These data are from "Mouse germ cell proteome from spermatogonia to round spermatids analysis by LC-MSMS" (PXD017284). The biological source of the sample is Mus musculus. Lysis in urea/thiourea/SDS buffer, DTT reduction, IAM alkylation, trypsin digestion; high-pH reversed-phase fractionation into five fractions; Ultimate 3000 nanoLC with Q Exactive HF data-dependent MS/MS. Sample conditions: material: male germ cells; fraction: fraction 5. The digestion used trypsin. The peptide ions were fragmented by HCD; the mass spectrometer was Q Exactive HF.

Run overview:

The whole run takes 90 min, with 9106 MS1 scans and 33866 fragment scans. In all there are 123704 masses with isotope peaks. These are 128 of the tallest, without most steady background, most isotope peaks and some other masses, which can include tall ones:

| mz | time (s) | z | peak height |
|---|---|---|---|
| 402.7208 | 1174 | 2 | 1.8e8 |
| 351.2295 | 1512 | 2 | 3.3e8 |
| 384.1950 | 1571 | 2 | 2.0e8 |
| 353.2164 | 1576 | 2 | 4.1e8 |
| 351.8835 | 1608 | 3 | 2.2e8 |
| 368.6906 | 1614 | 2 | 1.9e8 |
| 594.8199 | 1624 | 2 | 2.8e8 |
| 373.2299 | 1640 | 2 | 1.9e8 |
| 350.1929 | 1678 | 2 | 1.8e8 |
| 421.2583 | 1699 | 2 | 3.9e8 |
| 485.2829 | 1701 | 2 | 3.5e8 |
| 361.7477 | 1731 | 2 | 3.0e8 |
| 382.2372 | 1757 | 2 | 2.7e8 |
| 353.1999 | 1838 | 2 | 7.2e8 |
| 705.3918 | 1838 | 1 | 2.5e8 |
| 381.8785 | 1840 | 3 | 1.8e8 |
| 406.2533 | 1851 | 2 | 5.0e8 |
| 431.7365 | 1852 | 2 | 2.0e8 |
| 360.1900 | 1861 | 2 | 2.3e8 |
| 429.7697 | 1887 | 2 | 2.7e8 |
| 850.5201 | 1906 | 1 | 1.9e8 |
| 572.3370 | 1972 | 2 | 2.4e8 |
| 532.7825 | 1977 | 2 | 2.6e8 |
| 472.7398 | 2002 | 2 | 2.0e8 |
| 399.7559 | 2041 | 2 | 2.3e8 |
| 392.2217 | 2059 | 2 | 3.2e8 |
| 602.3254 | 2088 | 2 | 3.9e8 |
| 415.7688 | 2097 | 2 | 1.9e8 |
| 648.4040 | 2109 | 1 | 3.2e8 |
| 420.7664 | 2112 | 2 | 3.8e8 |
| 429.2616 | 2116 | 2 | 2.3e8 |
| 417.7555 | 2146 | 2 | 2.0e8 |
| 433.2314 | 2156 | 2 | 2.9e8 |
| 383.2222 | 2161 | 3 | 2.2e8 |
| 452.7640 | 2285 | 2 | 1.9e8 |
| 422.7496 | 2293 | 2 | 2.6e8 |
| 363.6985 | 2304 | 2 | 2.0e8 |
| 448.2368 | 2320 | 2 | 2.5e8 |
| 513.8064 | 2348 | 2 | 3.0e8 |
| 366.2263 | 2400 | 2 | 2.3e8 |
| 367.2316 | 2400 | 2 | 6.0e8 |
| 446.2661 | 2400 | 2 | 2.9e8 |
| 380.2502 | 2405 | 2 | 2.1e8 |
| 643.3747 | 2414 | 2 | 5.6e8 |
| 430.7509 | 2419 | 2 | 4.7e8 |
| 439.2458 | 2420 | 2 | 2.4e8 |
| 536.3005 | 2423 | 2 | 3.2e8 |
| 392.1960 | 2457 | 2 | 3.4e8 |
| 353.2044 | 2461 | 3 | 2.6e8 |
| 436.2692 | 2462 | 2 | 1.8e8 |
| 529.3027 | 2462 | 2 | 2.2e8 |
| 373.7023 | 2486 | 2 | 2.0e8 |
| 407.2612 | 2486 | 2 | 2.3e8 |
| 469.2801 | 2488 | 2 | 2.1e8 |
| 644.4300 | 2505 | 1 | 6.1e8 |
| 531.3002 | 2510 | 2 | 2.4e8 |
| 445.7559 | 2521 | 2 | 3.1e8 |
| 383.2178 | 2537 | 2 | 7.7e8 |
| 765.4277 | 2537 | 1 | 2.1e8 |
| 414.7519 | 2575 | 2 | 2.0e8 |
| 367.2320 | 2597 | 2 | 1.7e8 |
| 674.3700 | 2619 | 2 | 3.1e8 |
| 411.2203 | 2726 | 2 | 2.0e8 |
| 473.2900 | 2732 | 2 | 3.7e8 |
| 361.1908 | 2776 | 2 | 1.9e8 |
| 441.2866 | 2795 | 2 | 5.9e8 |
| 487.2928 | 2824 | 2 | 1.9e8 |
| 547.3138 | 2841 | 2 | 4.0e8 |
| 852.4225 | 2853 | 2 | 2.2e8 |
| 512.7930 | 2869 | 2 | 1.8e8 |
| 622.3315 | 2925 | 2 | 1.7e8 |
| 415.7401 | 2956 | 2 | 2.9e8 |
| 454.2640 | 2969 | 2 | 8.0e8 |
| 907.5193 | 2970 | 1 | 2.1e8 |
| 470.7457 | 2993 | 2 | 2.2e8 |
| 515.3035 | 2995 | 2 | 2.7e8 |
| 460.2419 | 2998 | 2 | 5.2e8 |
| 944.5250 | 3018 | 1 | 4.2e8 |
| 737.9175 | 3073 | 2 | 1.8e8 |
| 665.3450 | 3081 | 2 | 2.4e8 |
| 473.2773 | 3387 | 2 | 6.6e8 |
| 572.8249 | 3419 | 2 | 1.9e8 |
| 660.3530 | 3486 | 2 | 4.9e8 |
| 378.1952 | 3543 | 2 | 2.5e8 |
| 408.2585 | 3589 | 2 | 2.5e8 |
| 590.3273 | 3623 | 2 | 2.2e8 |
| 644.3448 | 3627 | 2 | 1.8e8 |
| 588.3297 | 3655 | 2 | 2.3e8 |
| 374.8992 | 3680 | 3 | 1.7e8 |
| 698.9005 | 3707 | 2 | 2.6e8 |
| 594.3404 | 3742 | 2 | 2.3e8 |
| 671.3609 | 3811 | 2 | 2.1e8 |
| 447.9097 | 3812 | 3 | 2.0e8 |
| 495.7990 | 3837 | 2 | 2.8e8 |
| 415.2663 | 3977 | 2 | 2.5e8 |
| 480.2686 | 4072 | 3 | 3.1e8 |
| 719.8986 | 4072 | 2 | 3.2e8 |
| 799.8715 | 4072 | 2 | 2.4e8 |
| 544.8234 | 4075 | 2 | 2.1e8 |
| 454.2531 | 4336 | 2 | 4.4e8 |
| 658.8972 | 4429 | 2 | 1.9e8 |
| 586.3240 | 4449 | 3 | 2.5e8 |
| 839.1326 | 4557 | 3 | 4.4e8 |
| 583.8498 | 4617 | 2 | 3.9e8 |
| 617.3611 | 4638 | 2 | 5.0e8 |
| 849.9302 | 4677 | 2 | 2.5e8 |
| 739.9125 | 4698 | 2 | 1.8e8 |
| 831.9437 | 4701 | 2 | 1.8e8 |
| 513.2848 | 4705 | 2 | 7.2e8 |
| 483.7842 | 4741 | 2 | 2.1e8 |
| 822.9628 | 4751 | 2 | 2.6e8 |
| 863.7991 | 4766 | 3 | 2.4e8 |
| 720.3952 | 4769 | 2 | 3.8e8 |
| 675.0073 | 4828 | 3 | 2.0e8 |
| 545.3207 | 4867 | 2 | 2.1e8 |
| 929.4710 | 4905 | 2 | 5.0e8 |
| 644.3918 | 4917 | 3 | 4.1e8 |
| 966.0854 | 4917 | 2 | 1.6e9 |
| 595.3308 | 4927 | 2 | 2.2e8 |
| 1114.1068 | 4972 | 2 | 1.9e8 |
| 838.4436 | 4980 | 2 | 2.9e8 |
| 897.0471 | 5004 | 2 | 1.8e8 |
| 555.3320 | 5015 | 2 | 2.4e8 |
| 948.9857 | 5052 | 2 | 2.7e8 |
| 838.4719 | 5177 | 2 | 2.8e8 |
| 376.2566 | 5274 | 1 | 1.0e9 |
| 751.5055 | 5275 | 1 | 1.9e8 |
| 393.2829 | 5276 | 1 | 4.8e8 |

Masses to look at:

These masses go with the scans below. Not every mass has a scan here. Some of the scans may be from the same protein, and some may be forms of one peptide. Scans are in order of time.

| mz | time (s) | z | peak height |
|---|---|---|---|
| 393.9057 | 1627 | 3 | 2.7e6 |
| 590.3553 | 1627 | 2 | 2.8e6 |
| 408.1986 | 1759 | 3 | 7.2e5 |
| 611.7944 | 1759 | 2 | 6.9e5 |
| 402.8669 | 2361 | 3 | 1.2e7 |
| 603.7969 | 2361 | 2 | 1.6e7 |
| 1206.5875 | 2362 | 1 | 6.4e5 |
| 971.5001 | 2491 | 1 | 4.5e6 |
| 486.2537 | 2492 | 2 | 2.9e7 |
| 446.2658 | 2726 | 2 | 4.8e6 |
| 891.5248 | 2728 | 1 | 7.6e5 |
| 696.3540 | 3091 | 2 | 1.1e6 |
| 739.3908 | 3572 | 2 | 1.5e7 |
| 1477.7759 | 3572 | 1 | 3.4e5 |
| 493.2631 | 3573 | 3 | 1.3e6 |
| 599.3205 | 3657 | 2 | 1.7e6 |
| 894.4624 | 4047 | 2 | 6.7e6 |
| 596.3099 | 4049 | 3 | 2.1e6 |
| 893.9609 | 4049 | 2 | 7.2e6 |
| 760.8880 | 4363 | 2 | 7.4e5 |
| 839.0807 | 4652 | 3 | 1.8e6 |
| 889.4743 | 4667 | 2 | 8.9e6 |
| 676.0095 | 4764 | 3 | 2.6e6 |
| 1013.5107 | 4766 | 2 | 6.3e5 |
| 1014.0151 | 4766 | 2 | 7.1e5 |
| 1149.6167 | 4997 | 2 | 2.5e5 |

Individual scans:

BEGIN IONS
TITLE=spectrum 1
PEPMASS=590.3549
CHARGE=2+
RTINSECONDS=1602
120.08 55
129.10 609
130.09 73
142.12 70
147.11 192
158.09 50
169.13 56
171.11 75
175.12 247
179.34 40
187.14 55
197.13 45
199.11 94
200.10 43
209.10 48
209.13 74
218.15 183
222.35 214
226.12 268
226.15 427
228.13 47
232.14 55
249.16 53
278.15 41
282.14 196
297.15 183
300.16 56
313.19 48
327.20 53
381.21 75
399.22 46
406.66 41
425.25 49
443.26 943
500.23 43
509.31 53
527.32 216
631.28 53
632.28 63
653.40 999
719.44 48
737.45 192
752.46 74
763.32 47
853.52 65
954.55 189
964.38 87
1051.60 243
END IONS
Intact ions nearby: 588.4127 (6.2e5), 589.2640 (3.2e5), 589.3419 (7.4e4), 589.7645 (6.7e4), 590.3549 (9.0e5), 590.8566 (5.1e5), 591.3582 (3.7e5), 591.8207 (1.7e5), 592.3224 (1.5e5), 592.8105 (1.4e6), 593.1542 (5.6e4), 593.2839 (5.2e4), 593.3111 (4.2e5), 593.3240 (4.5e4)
Match: KPTTVPLPQAK [99%]
Ion assignments:
| m/z | ion |
|---|---|
| 653.40 | y6 |
| 443.26 | y4 |
| 129.10 | y1-H2O |
| 226.15 | b2 |
| 226.12 | int. PQ |
| 1051.60 | y10 |
| 527.32 | b5 |
| 282.14 | int. PTT-H2O |
| 147.11 | y1 |
| 737.45 | b7 |
| 954.55 | y9 |
| 218.15 | y2 |
| 297.15 | int. PQA |
| 199.11 | int. PT |
| 171.11 | int. PT-CO |
| 752.46 | y7 |
| 209.13 | b2-NH3 |
| 130.09 | y1-NH3 |
| 853.52 | y8 |
| 300.16 | int. PTT |
| 169.13 | int. VP-CO |
| 327.20 | b3 |
| 509.31 | b5-H2O |
| 425.25 | y4-H2O |
| 719.44 | b7-H2O |
| 399.22 | int. PTTV |
| 197.13 | int. VP |
| 200.10 | int. QA |

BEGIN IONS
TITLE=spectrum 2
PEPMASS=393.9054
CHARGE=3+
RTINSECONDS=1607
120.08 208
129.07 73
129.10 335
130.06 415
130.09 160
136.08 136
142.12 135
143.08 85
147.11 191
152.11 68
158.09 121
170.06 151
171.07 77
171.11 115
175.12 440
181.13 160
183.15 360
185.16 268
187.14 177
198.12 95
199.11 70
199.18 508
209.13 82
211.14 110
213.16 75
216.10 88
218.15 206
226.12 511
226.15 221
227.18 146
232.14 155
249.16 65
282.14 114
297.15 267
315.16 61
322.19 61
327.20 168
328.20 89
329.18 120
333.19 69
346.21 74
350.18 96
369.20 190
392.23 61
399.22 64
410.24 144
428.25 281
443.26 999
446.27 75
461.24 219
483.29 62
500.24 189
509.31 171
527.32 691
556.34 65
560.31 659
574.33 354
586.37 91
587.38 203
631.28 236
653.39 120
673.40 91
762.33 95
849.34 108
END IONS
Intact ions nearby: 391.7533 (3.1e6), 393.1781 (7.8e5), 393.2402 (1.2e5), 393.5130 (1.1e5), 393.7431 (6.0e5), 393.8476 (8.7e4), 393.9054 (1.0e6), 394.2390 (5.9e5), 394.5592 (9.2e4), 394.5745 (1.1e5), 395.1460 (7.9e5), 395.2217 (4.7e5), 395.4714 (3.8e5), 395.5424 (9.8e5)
The same neutral mass as scan 1, at another charge and at about the same time. The peaks in common include scan 1's b2, b3, b5, y1, y2, y4 and y6.
Match: KPTTVPLPQAK [99%]
Ion assignments:
| m/z | ion |
|---|---|
| 443.26 | y4 |
| 527.32 | b5 |
| 129.10 | y1-H2O |
| 428.25 | b4 |
| 297.15 | int. PQA |
| 226.15 | b2 |
| 218.15 | y2 |
| 147.11 | y1 |
| 509.31 | b5-H2O |
| 327.20 | b3 |
| 130.09 | y1-NH3 |
| 410.24 | b4-H2O |
| 653.39 | y6 |
| 329.18 | y3-NH3 |
| 328.20 | y3-H2O |
| 209.13 | b2-NH3 |
| 346.21 | y3 |
| 556.34 | y5 |
| 399.22 | int. PTTV |

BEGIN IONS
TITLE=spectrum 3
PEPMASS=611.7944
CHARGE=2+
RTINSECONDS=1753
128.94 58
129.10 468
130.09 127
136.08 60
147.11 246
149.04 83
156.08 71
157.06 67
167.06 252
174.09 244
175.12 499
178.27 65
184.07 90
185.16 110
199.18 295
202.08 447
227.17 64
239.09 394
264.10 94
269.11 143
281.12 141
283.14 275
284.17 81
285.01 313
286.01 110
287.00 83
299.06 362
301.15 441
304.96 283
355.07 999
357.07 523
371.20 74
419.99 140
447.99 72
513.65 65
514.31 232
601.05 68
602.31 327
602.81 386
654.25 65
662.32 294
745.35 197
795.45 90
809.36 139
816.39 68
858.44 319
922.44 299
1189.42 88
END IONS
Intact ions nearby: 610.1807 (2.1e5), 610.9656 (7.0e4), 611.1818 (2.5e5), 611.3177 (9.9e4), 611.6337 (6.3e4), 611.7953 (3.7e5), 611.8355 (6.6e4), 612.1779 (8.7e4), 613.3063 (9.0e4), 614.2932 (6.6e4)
Match: NSVLM(ox)SGFSHK [99%]
Ion assignments:
| m/z | ion |
|---|---|
| 129.10 | y1-H2O |
| 202.08 | b2 |
| 301.15 | b3 |
| 858.44 | y8-CH4SO |
| 922.44 | y8 |
| 662.32 | y6 |
| 283.14 | b3-H2O |
| 147.11 | y1 |
| 174.09 | a2 |
| 809.36 | y7 |
| 130.09 | y1-NH3 |
| 184.07 | b2-H2O |
| 284.17 | y2 |
| 371.20 | y3 |

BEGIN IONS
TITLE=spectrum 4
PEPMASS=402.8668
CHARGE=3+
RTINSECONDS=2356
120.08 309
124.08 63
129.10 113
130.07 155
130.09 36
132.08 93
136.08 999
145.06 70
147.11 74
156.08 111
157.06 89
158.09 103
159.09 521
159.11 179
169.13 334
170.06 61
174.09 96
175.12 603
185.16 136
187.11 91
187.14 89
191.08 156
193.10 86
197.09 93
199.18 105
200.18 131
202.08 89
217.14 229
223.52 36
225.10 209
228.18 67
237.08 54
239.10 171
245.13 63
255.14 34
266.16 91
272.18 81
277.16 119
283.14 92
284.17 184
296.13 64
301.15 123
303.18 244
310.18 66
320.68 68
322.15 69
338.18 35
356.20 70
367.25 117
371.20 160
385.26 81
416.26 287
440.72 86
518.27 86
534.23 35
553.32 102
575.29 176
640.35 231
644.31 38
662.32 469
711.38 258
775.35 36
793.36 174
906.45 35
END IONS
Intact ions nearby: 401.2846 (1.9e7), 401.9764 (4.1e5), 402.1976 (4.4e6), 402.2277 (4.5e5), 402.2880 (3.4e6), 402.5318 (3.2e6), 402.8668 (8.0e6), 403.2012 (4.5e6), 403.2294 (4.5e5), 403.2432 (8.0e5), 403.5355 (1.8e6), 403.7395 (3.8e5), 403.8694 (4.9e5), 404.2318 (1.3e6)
Compared with scan 3, this peptide measures about 16.00 Da lighter. Shared peaks include scan 3's b2, b3, y1, y2, y3 and y6. Moved by the same mass: scan 3's y7 to 793.36, y8 to 906.45.
Match: NSVLMSGFSHK [99%]
Ion assignments:
| m/z | ion |
|---|---|
| 662.32 | y6 |
| 120.08 | imm F |
| 284.17 | y2 |
| 575.29 | y5 |
| 793.36 | y7 |
| 371.20 | y3 |
| 301.15 | b3 |
| 129.10 | y1-H2O |
| 174.09 | a2 |
| 283.14 | b3-H2O |
| 266.16 | y2-H2O |
| 202.08 | b2 |
| 518.27 | y4 |
| 147.11 | y1 |
| 644.31 | y6-H2O |
| 775.35 | y7-H2O |
| 130.09 | y1-NH3 |
| 906.45 | y8 |

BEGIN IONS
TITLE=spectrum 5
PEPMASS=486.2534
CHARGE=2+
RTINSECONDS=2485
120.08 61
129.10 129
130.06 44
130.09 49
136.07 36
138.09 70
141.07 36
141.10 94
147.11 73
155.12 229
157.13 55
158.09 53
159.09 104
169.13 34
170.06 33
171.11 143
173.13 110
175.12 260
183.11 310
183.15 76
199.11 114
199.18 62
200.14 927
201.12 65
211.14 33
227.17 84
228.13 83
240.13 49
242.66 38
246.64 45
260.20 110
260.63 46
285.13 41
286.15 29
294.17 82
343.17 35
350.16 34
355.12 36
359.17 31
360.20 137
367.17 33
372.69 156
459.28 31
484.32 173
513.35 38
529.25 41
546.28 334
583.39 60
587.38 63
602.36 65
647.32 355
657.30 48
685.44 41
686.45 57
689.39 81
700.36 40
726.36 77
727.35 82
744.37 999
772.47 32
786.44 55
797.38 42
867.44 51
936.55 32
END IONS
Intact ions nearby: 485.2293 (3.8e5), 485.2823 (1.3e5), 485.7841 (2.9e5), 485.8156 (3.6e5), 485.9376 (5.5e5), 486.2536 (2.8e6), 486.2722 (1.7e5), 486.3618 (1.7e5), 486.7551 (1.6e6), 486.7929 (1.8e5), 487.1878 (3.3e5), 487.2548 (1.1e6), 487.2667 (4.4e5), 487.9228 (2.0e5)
Match: NLPTWGQR [99%]
Ion assignments:
| m/z | ion |
|---|---|
| 744.37 | y6 |
| 200.14 | a2 |
| 647.32 | y5 |
| 546.28 | y4 |
| 175.12 | y1 |
| 372.69 | y6(2+) |
| 171.11 | int. PT-CO |
| 360.20 | y3 |
| 199.11 | int. PT |
| 159.09 | imm W |
| 228.13 | b2 |
| 727.35 | y6-NH3 |
| 726.36 | y6-H2O |
| 183.15 | int. LP-CO |
| 158.09 | y1-NH3 |
| 529.25 | y4-NH3 |
| 343.17 | y3-NH3 |
| 211.14 | int. LP |
| 286.15 | y2-NH3 |

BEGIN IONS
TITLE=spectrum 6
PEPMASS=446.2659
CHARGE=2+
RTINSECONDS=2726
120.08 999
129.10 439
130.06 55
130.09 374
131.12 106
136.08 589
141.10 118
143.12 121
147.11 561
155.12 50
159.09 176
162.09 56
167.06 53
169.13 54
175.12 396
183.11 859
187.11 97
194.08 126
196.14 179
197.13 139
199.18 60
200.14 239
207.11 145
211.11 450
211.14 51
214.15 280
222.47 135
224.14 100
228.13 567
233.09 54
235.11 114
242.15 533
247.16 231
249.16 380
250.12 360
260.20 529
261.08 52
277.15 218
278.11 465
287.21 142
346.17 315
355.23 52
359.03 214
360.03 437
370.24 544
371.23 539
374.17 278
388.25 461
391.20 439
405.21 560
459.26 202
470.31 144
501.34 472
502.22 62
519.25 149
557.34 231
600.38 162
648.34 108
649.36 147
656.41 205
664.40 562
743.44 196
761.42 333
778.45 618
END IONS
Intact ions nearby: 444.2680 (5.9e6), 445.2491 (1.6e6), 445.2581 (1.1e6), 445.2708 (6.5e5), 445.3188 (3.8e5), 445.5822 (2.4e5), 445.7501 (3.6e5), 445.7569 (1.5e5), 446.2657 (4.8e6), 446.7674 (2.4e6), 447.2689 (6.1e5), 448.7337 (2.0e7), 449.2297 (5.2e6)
Match: LNYIQIK [99%]
Ion assignments:
| m/z | ion |
|---|---|
| 778.45 | y6 |
| 136.08 | imm Y |
| 228.13 | b2 |
| 664.40 | y5 |
| 147.11 | y1 |
| 405.21 | int. YIQ |
| 370.24 | y3-H2O |
| 371.23 | y3-NH3 |
| 260.20 | y2 |
| 501.34 | y4 |
| 388.25 | y3 |
| 211.11 | b2-NH3 |
| 129.10 | y1-H2O |
| 391.20 | b3 |
| 130.09 | y1-NH3 |
| 761.42 | y6-NH3 |
| 374.17 | b3-NH3 |
| 200.14 | a2 |
| 519.25 | int. NYIQ |
| 355.23 | int. IQI |

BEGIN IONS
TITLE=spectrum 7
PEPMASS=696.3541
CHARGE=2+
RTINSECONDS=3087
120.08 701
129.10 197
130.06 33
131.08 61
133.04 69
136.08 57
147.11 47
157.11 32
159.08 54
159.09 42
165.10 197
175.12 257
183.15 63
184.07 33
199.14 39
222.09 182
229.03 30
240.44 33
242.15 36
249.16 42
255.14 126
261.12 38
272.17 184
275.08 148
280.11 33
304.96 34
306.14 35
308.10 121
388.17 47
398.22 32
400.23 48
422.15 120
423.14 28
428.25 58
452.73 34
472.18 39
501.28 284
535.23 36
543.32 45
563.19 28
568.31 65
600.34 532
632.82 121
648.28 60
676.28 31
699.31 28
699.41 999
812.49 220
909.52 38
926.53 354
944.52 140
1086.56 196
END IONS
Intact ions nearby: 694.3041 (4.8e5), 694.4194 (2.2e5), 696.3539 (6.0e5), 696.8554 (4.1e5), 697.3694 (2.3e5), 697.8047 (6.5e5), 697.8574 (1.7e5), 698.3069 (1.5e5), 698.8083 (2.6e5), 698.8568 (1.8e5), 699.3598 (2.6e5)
Match: SAFC(cam)NIVVTQPR [99%]
Ion assignments:
| m/z | ion |
|---|---|
| 699.41 | y6 |
| 120.08 | imm F |
| 600.34 | y5 |
| 926.53 | y8 |
| 501.28 | y4 |
| 175.12 | y1 |
| 812.49 | y7 |
| 1086.56 | y9 |
| 272.17 | y2 |
| 275.08 | int. C(cam)N |
| 255.14 | y2-NH3 |
| 308.10 | int. FC(cam) |
| 422.15 | int. FC(cam)N |
| 133.04 | imm C(cam) |
| 131.08 | a2 |
| 159.08 | b2 |
| 400.23 | y3 |
| 388.17 | int. C(cam)NI |
| 199.14 | int. VV |
| 909.52 | y8-NH3 |
| 535.23 | int. FC(cam)NI |
| 306.14 | b3 |
| 280.11 | int. FC(cam)-CO |
| 157.11 | y1-H2O |
| 676.28 | b6-NH3 |
| 563.19 | b5-NH3 |

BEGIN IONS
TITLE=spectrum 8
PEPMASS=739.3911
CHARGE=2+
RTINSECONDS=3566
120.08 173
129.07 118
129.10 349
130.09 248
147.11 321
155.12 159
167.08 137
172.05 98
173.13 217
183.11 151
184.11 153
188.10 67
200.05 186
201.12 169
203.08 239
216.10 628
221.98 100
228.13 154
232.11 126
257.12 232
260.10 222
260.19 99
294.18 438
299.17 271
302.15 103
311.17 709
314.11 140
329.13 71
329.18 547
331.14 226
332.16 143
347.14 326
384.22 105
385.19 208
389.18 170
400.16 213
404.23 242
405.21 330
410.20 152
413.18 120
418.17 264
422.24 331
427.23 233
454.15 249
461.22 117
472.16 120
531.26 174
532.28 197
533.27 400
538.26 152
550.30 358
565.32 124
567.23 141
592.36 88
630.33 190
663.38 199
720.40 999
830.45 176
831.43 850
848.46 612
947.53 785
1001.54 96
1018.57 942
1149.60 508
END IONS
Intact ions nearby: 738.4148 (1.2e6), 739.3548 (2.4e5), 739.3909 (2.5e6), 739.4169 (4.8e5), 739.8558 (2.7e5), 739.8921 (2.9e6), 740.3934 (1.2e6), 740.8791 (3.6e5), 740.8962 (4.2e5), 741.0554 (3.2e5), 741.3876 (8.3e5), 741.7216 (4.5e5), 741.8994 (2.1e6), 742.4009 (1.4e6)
Match: LSQMAVQGLQQFK [99%]
Ion assignments:
| m/z | ion |
|---|---|
| 720.40 | y6 |
| 1018.57 | y9 |
| 831.43 | y7-NH3 |
| 947.53 | y8 |
| 311.17 | b3-H2O |
| 216.10 | int. SQ |
| 848.46 | y7 |
| 329.18 | b3 |
| 1149.60 | y10 |
| 294.18 | y2 |
| 533.27 | y4-NH3 |
| 550.30 | y4 |
| 129.10 | y1-H2O |
| 422.24 | y3 |
| 405.21 | y3-NH3 |
| 347.14 | int. SQM |
| 147.11 | y1 |
| 299.17 | int. AVQ |
| 418.17 | int. SQMA |
| 130.09 | y1-NH3 |
| 404.23 | y3-H2O |
| 203.08 | int. MA |
| 427.23 | int. QGLQ |
| 257.12 | int. QQ |
| 331.14 | int. QMA |
| 260.10 | int. QM |
| 173.13 | a2 |
| 663.38 | y5 |
| 630.33 | b6 |
| 531.26 | b5 |
| 120.08 | imm F |
| 201.12 | b2 |
| 228.13 | int. VQ |
| 183.11 | b2-H2O |
| 232.11 | int. QM-CO |
| 302.15 | int. MAV |
| 1001.54 | y9-NH3 |
| 188.10 | int. SQ-CO |

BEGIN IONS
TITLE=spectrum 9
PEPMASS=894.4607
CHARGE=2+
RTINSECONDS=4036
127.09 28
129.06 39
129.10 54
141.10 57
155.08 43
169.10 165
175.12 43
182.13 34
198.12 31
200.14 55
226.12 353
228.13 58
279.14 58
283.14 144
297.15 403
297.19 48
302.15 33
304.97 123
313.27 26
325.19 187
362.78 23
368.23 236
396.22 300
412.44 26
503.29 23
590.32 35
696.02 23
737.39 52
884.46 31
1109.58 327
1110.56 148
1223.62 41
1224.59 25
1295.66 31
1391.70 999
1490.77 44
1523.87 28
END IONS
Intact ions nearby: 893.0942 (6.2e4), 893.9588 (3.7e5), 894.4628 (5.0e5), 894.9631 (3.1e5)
Match: APQVPANPQFFSLSQR isolated at M+1 [99%]
Ion assignments:
| m/z | ion |
|---|---|
| 1391.70 | y12 |
| 297.15 | b3 |
| 226.12 | int. PQ |
| 1109.58 | y9 |
| 396.22 | b4 |
| 368.23 | a4 |
| 325.19 | int. PQV |
| 169.10 | b2 |
| 283.14 | int. PAN |
| 228.13 | int. QV |
| 279.14 | b3-H2O |
| 141.10 | a2 |
| 200.14 | int. QV-CO |
| 737.39 | y6 |
| 1490.77 | y13 |
| 175.12 | y1 |
| 1223.62 | y10 |
| 590.32 | y5 |
| 198.12 | int. PQ-CO |
| 884.46 | y7 |
| 503.29 | y4 |

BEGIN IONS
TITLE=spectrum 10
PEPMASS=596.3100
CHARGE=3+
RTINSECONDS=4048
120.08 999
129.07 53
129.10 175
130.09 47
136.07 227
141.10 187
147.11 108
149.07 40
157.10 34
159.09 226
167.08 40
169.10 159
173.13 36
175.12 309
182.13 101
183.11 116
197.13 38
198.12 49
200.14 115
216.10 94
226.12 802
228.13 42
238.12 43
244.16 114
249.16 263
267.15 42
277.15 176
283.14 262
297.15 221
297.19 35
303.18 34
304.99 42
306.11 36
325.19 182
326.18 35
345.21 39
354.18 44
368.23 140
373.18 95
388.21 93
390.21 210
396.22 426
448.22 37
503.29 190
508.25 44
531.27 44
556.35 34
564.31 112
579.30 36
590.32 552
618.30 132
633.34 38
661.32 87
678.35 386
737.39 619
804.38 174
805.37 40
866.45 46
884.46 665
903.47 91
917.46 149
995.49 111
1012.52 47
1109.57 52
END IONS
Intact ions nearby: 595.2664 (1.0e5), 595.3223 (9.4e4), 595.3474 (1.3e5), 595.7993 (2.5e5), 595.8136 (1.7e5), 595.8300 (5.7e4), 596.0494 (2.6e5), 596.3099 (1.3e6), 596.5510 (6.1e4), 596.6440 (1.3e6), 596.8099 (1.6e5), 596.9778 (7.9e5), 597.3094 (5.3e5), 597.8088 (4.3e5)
Match: APQVPANPQFFSLSQR [98%]
Ion assignments:
| m/z | ion |
|---|---|
| 120.08 | imm F |
| 226.12 | int. PQ |
| 884.46 | y7 |
| 737.39 | y6 |
| 590.32 | y5 |
| 396.22 | b4 |
| 678.35 | b7 |
| 175.12 | y1 |
| 283.14 | int. PAN |
| 297.15 | b3 |
| 390.21 | y3 |
| 503.29 | y4 |
| 141.10 | a2 |
| 325.19 | int. PQV |
| 169.10 | b2 |
| 368.23 | a4 |
| 200.14 | int. QV-CO |
| 564.31 | b6 |
| 995.49 | y8-NH3 |
| 373.18 | y3-NH3 |
| 216.10 | int. SQ |
| 903.47 | b9 |
| 661.32 | b7-NH3 |
| 1109.57 | y9 |
| 198.12 | int. PQ-CO |
| 1012.52 | y8 |
| 866.45 | y7-H2O |
| 508.25 | int. PANPQ |
| 228.13 | int. QV |
| 197.13 | int. VP |
| 303.18 | y2 |

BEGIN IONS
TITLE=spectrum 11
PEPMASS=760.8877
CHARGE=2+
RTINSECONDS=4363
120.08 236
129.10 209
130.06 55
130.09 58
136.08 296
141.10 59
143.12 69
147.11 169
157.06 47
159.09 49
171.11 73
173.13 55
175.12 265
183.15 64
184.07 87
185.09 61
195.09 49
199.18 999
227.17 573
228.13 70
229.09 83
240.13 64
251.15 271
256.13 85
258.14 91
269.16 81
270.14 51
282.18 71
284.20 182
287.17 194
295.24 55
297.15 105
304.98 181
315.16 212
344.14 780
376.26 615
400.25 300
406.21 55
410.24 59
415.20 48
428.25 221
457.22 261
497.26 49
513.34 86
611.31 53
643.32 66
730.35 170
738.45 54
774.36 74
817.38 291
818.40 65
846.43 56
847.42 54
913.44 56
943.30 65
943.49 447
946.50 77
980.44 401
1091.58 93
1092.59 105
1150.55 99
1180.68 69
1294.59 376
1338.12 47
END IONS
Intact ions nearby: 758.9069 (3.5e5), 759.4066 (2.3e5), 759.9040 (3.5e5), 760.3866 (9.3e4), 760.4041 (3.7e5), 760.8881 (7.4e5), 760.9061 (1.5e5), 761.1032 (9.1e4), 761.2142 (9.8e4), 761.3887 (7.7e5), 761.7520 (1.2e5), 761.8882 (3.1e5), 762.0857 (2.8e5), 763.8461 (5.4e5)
Match: ILGSGIYSSSVLHGM [99%]
Ion assignments:
| m/z | ion |
|---|---|
| 199.18 | a2 |
| 344.14 | y3 |
| 227.17 | b2 |
| 980.44 | y9 |
| 1294.59 | y13 |
| 400.25 | a5 |
| 136.08 | imm Y |
| 817.38 | y8 |
| 251.15 | int. LH |
| 457.22 | y4 |
| 428.25 | b5 |
| 315.16 | int. LGSG |
| 284.20 | b3 |
| 730.35 | y7 |
| 1150.55 | y11 |
| 258.14 | int. LGS |
| 171.11 | int. LG |
| 143.12 | int. LG-CO |
| 643.32 | y6 |
| 240.13 | int. LGS-H2O |
| 410.24 | b5-H2O |
| 195.09 | int. HG |

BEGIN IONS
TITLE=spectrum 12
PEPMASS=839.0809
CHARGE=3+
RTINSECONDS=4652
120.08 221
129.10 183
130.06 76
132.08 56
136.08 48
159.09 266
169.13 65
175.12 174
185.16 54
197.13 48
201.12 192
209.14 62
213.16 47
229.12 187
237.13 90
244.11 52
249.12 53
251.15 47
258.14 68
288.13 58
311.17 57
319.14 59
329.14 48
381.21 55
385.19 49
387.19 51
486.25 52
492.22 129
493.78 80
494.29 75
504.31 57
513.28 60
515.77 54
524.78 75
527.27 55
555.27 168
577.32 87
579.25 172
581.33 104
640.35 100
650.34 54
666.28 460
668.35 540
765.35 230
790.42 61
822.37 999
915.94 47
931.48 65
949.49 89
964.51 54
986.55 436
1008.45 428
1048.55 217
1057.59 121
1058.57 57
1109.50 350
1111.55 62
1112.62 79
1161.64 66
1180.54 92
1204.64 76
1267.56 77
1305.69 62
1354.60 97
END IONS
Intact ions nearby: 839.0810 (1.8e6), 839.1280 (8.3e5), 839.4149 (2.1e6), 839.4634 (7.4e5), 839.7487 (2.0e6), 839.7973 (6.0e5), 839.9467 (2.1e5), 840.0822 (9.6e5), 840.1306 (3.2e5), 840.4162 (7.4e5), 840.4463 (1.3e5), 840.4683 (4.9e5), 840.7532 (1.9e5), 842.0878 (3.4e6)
Match: GNFVHIPPSVLSSATWGVSSGMER [99%]
Ion assignments:
| m/z | ion |
|---|---|
| 822.37 | y8 |
| 668.35 | b6 |
| 666.28 | y6 |
| 1008.45 | y9 |
| 1109.50 | y10 |
| 159.09 | imm W |
| 765.35 | y7 |
| 120.08 | imm F |
| 1048.55 | b10 |
| 201.12 | int. LS |
| 175.12 | y1 |
| 579.25 | y5 |
| 555.27 | b5 |
| 492.22 | y4 |
| 581.33 | b11(2+) |
| 640.35 | a6 |
| 1354.60 | y13 |
| 1180.54 | y11 |
| 237.13 | int. VH |
| 949.49 | b9 |
| 1267.56 | y12 |
| 524.78 | b10(2+) |
| 1161.64 | b11 |
| 931.48 | b9-H2O |
| 209.14 | int. VH-CO |
| 319.14 | b3 |
| 288.13 | int. TW |
| 381.21 | int. PPSV |
| 527.27 | a5 |
| 515.77 | b10-H2O(2+) |
| 185.16 | int. VL-CO |
| 650.34 | b6-H2O |
| 244.11 | int. WG |
| 213.16 | int. VL |
| 915.94 | y18-NH3(2+) |
| 251.15 | int. HI |

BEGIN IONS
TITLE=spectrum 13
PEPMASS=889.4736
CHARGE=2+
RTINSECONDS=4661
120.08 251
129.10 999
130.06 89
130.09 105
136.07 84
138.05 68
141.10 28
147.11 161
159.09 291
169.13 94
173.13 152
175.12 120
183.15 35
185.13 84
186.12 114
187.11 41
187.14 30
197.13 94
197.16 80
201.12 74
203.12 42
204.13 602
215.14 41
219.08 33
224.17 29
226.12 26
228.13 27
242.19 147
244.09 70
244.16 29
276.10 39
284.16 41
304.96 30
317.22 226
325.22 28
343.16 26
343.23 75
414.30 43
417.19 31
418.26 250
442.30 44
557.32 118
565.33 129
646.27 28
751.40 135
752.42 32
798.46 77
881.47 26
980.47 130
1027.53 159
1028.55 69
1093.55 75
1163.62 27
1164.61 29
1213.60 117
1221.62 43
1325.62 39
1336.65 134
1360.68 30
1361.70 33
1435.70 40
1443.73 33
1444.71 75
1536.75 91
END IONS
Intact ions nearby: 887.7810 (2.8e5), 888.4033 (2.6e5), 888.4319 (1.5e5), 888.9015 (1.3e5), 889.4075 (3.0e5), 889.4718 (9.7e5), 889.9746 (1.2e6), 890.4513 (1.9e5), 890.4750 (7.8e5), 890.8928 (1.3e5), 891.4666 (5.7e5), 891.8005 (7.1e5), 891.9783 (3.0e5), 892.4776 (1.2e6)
Match: KLTVDQINDWFTIGK [99%]
Ion assignments:
| m/z | ion |
|---|---|
| 129.10 | y1-H2O |
| 204.13 | y2 |
| 159.09 | imm W |
| 120.08 | imm F |
| 418.26 | y4 |
| 317.22 | y3 |
| 147.11 | y1 |
| 1027.53 | b9 |
| 173.13 | int. TV-CO |
| 242.19 | b2 |
| 751.40 | y6 |
| 1336.65 | y11 |
| 980.47 | y8 |
| 565.33 | y5 |
| 557.32 | b5 |
| 1213.60 | b10 |
| 186.12 | y2-H2O |
| 130.09 | y1-NH3 |
| 197.13 | int. LT-H2O |
| 1536.75 | y13 |
| 798.46 | b7 |
| 1444.71 | b12-NH3 |
| 343.23 | b3 |
| 1093.55 | y9 |
| 201.12 | int. TV |
| 244.09 | int. DQ |
| 442.30 | b4 |
| 1221.62 | y10 |
| 414.30 | a4 |
| 187.11 | y2-NH3 |
| 215.14 | int. LT |
| 1435.70 | y12 |
| 1361.70 | b11 13C |
| 1443.73 | b12-H2O |
| 187.14 | int. LT-CO |
| 1360.68 | b11 |
| 224.17 | b2-H2O |
| 325.22 | b3-H2O |
| 228.13 | int. IN |
| 343.16 | int. VDQ |

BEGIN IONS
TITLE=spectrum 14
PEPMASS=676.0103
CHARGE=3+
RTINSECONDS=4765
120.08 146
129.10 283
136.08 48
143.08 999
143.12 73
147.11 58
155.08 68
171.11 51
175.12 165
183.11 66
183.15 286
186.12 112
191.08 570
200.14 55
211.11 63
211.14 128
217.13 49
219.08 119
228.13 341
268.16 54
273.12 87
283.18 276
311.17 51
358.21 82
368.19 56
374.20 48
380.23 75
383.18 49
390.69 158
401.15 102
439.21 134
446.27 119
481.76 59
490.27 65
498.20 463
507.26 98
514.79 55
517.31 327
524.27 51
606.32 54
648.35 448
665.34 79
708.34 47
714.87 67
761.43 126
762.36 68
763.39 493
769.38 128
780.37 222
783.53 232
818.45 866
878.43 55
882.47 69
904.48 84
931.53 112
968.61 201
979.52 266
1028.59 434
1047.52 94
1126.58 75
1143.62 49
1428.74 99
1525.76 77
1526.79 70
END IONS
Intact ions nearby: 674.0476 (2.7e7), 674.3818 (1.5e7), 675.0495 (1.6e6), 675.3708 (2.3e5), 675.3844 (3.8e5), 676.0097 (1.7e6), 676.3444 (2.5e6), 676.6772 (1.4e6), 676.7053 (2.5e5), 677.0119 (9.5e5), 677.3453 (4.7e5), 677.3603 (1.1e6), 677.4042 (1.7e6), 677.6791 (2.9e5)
Match: SMPGKPPGMDPIGIMASALR [99%]
Ion assignments:
| m/z | ion |
|---|---|
| 818.45 | y8 |
| 191.08 | a2 |
| 763.39 | y15(2+) |
| 498.20 | int. PPGMD |
| 648.35 | y6 |
| 1028.59 | y10 |
| 517.31 | y5 |
| 183.15 | int. PI-CO |
| 283.18 | int. PGK |
| 175.12 | y1 |
| 211.14 | int. PI |
| 761.43 | y7 |
| 219.08 | b2 |
| 446.27 | y4 |
| 186.12 | int. GK |
| 931.53 | y9 |
| 401.15 | int. PGMD |
| 1428.74 | y14 |
| 904.48 | y18(2+) |
| 380.23 | int. PGKP |
| 1126.58 | y11-NH3 |
| 143.12 | int. IG-CO |
| 155.08 | int. PG |
| 714.87 | y14(2+) |
| 514.79 | y10(2+) |
| 268.16 | int. PIG |
| 171.11 | int. IG |
| 1143.62 | y11 |

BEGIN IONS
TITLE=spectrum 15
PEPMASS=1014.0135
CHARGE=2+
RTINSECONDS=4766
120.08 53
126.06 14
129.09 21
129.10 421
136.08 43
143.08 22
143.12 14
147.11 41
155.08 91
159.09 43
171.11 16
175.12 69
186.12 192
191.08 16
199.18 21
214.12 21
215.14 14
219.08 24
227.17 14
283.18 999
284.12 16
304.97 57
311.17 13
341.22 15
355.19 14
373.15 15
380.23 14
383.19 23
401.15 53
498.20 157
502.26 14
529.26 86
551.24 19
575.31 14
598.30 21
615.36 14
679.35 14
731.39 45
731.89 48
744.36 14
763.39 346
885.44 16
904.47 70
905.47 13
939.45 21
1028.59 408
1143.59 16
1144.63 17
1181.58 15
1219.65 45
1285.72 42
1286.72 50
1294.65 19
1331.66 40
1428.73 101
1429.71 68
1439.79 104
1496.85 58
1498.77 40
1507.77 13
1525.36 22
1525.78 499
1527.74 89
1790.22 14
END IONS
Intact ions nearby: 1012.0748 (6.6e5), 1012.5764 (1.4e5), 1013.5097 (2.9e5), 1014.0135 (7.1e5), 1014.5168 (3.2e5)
Match: SMPGKPPGMDPIGIMASALR isolated at M+1 [85%]
Ion assignments:
| m/z | ion |
|---|---|
| 283.18 | int. PGK |
| 1525.78 | y15 |
| 1028.59 | y10 |
| 763.39 | y15(2+) |
| 498.20 | int. PPGMD |
| 1428.73 | y14 |
| 904.47 | y18(2+) |
| 175.12 | y1 |
| 401.15 | int. PGMD |
| 1331.66 | y13 |
| 219.08 | b2 |
| 598.30 | b6 |
| 191.08 | a2 |
| 373.15 | b4 |
| 380.23 | int. PGKP |
| 1507.77 | y15-H2O |

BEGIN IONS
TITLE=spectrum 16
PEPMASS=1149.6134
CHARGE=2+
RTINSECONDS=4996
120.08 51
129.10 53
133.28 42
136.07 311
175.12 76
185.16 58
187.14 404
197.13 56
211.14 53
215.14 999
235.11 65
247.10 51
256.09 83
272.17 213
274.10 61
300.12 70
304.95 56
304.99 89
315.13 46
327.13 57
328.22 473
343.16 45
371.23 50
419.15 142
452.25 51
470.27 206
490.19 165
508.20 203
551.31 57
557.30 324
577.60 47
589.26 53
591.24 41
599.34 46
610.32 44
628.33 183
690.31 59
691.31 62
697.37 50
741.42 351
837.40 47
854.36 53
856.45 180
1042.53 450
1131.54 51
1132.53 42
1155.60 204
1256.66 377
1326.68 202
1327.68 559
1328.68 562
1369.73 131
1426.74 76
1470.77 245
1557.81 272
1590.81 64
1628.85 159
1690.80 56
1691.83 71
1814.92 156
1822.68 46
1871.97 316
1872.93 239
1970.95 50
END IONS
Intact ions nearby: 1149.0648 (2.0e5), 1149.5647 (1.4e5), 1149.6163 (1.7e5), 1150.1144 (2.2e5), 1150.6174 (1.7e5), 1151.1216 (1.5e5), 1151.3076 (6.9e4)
Match: TLIVGGEASTLTIWDLASPTPR [99%]
Ion assignments:
| m/z | ion |
|---|---|
| 215.14 | b2 |
| 328.22 | b3 |
| 1042.53 | y9 |
| 187.14 | a2 |
| 1256.66 | y11 |
| 741.42 | b8 |
| 557.30 | y5 |
| 1871.97 | y18 |
| 1557.81 | b15 |
| 1470.77 | y13 |
| 272.17 | y2 |
| 470.27 | y4 |
| 1155.60 | y10 |
| 628.33 | y6 |
| 856.45 | y8 |
| 1628.85 | y15 |
| 1814.92 | y17 |
| 1369.73 | y12 |
| 175.12 | y1 |
| 197.13 | b2-H2O |
| 315.13 | int. GGEA |
| 343.16 | int. VGGE |
| 610.32 | y6-H2O |

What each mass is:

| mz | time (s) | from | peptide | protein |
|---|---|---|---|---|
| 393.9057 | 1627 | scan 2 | KPTTVPLPQAK | Sec63 |
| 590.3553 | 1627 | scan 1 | KPTTVPLPQAK | Sec63 |
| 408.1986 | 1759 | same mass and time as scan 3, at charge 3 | NSVLM(ox)SGFSHK | Ampd2 |
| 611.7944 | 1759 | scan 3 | NSVLM(ox)SGFSHK | Ampd2 |
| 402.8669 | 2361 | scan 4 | NSVLMSGFSHK | Ampd2 |
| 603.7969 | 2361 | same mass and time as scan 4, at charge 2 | NSVLMSGFSHK | Ampd2 |
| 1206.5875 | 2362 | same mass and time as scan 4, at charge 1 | NSVLMSGFSHK | Ampd2 |
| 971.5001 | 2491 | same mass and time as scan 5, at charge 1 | NLPTWGQR | Uncharacterized protein (Q8BZY1) |
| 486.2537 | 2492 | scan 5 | NLPTWGQR | Uncharacterized protein (Q8BZY1) |
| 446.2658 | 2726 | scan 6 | LNYIQIK | Tdrd9 |
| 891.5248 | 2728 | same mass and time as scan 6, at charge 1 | LNYIQIK | Tdrd9 |
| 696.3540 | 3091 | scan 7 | SAFC(cam)NIVVTQPR | Tdrd9 |
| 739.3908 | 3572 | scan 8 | LSQMAVQGLQQFK | Sec63 |
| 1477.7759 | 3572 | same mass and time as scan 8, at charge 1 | LSQMAVQGLQQFK | Sec63 |
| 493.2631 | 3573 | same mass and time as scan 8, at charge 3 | LSQMAVQGLQQFK | Sec63 |
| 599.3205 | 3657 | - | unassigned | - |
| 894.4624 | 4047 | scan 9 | APQVPANPQFFSLSQR isolated at M+1 | Uncharacterized protein (Q8BZY1) |
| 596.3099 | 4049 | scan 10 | APQVPANPQFFSLSQR | Uncharacterized protein (Q8BZY1) |
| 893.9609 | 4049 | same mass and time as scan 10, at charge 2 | APQVPANPQFFSLSQR | Uncharacterized protein (Q8BZY1) |
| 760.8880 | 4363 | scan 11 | ILGSGIYSSSVLHGM | Cct8 |
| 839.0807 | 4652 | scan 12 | GNFVHIPPSVLSSATWGVSSGMER | Uncharacterized protein (Q8BZY1) |
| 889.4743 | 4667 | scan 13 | KLTVDQINDWFTIGK | Tdrd9 |
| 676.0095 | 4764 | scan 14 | SMPGKPPGMDPIGIMASALR | Tle3 |
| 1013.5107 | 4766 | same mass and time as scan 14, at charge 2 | SMPGKPPGMDPIGIMASALR | Tle3 |
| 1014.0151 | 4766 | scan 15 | SMPGKPPGMDPIGIMASALR isolated at M+1 | Tle3 |
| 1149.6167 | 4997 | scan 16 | TLIVGGEASTLTIWDLASPTPR | Tle3 |

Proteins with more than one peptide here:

- Scans 1, 2 and 8: 2 peptides of Translocation protein SEC63 homolog (Sec63, Q8VHE0). These scans cover residues 369-381 and 535-545 of its 760 residues.
- Scans 5, 9, 10 and 12: 3 peptides of Uncharacterized protein (8030474K03Rik, Q8BZY1). These scans cover residues 298-321, 400-407 and 504-519 of its 578 residues.
- Scans 6, 7 and 13: 3 peptides of ATP-dependent RNA helicase TDRD9 (Tdrd9, Q14BI7). These scans cover residues 4-18, 179-190 and 693-699 of its 1383 residues.
- Scans 14, 15 and 16: 2 peptides of Transducin-like enhancer protein 3 (Tle3, Q08122). These scans cover residues 339-358 and 546-567 of its 772 residues.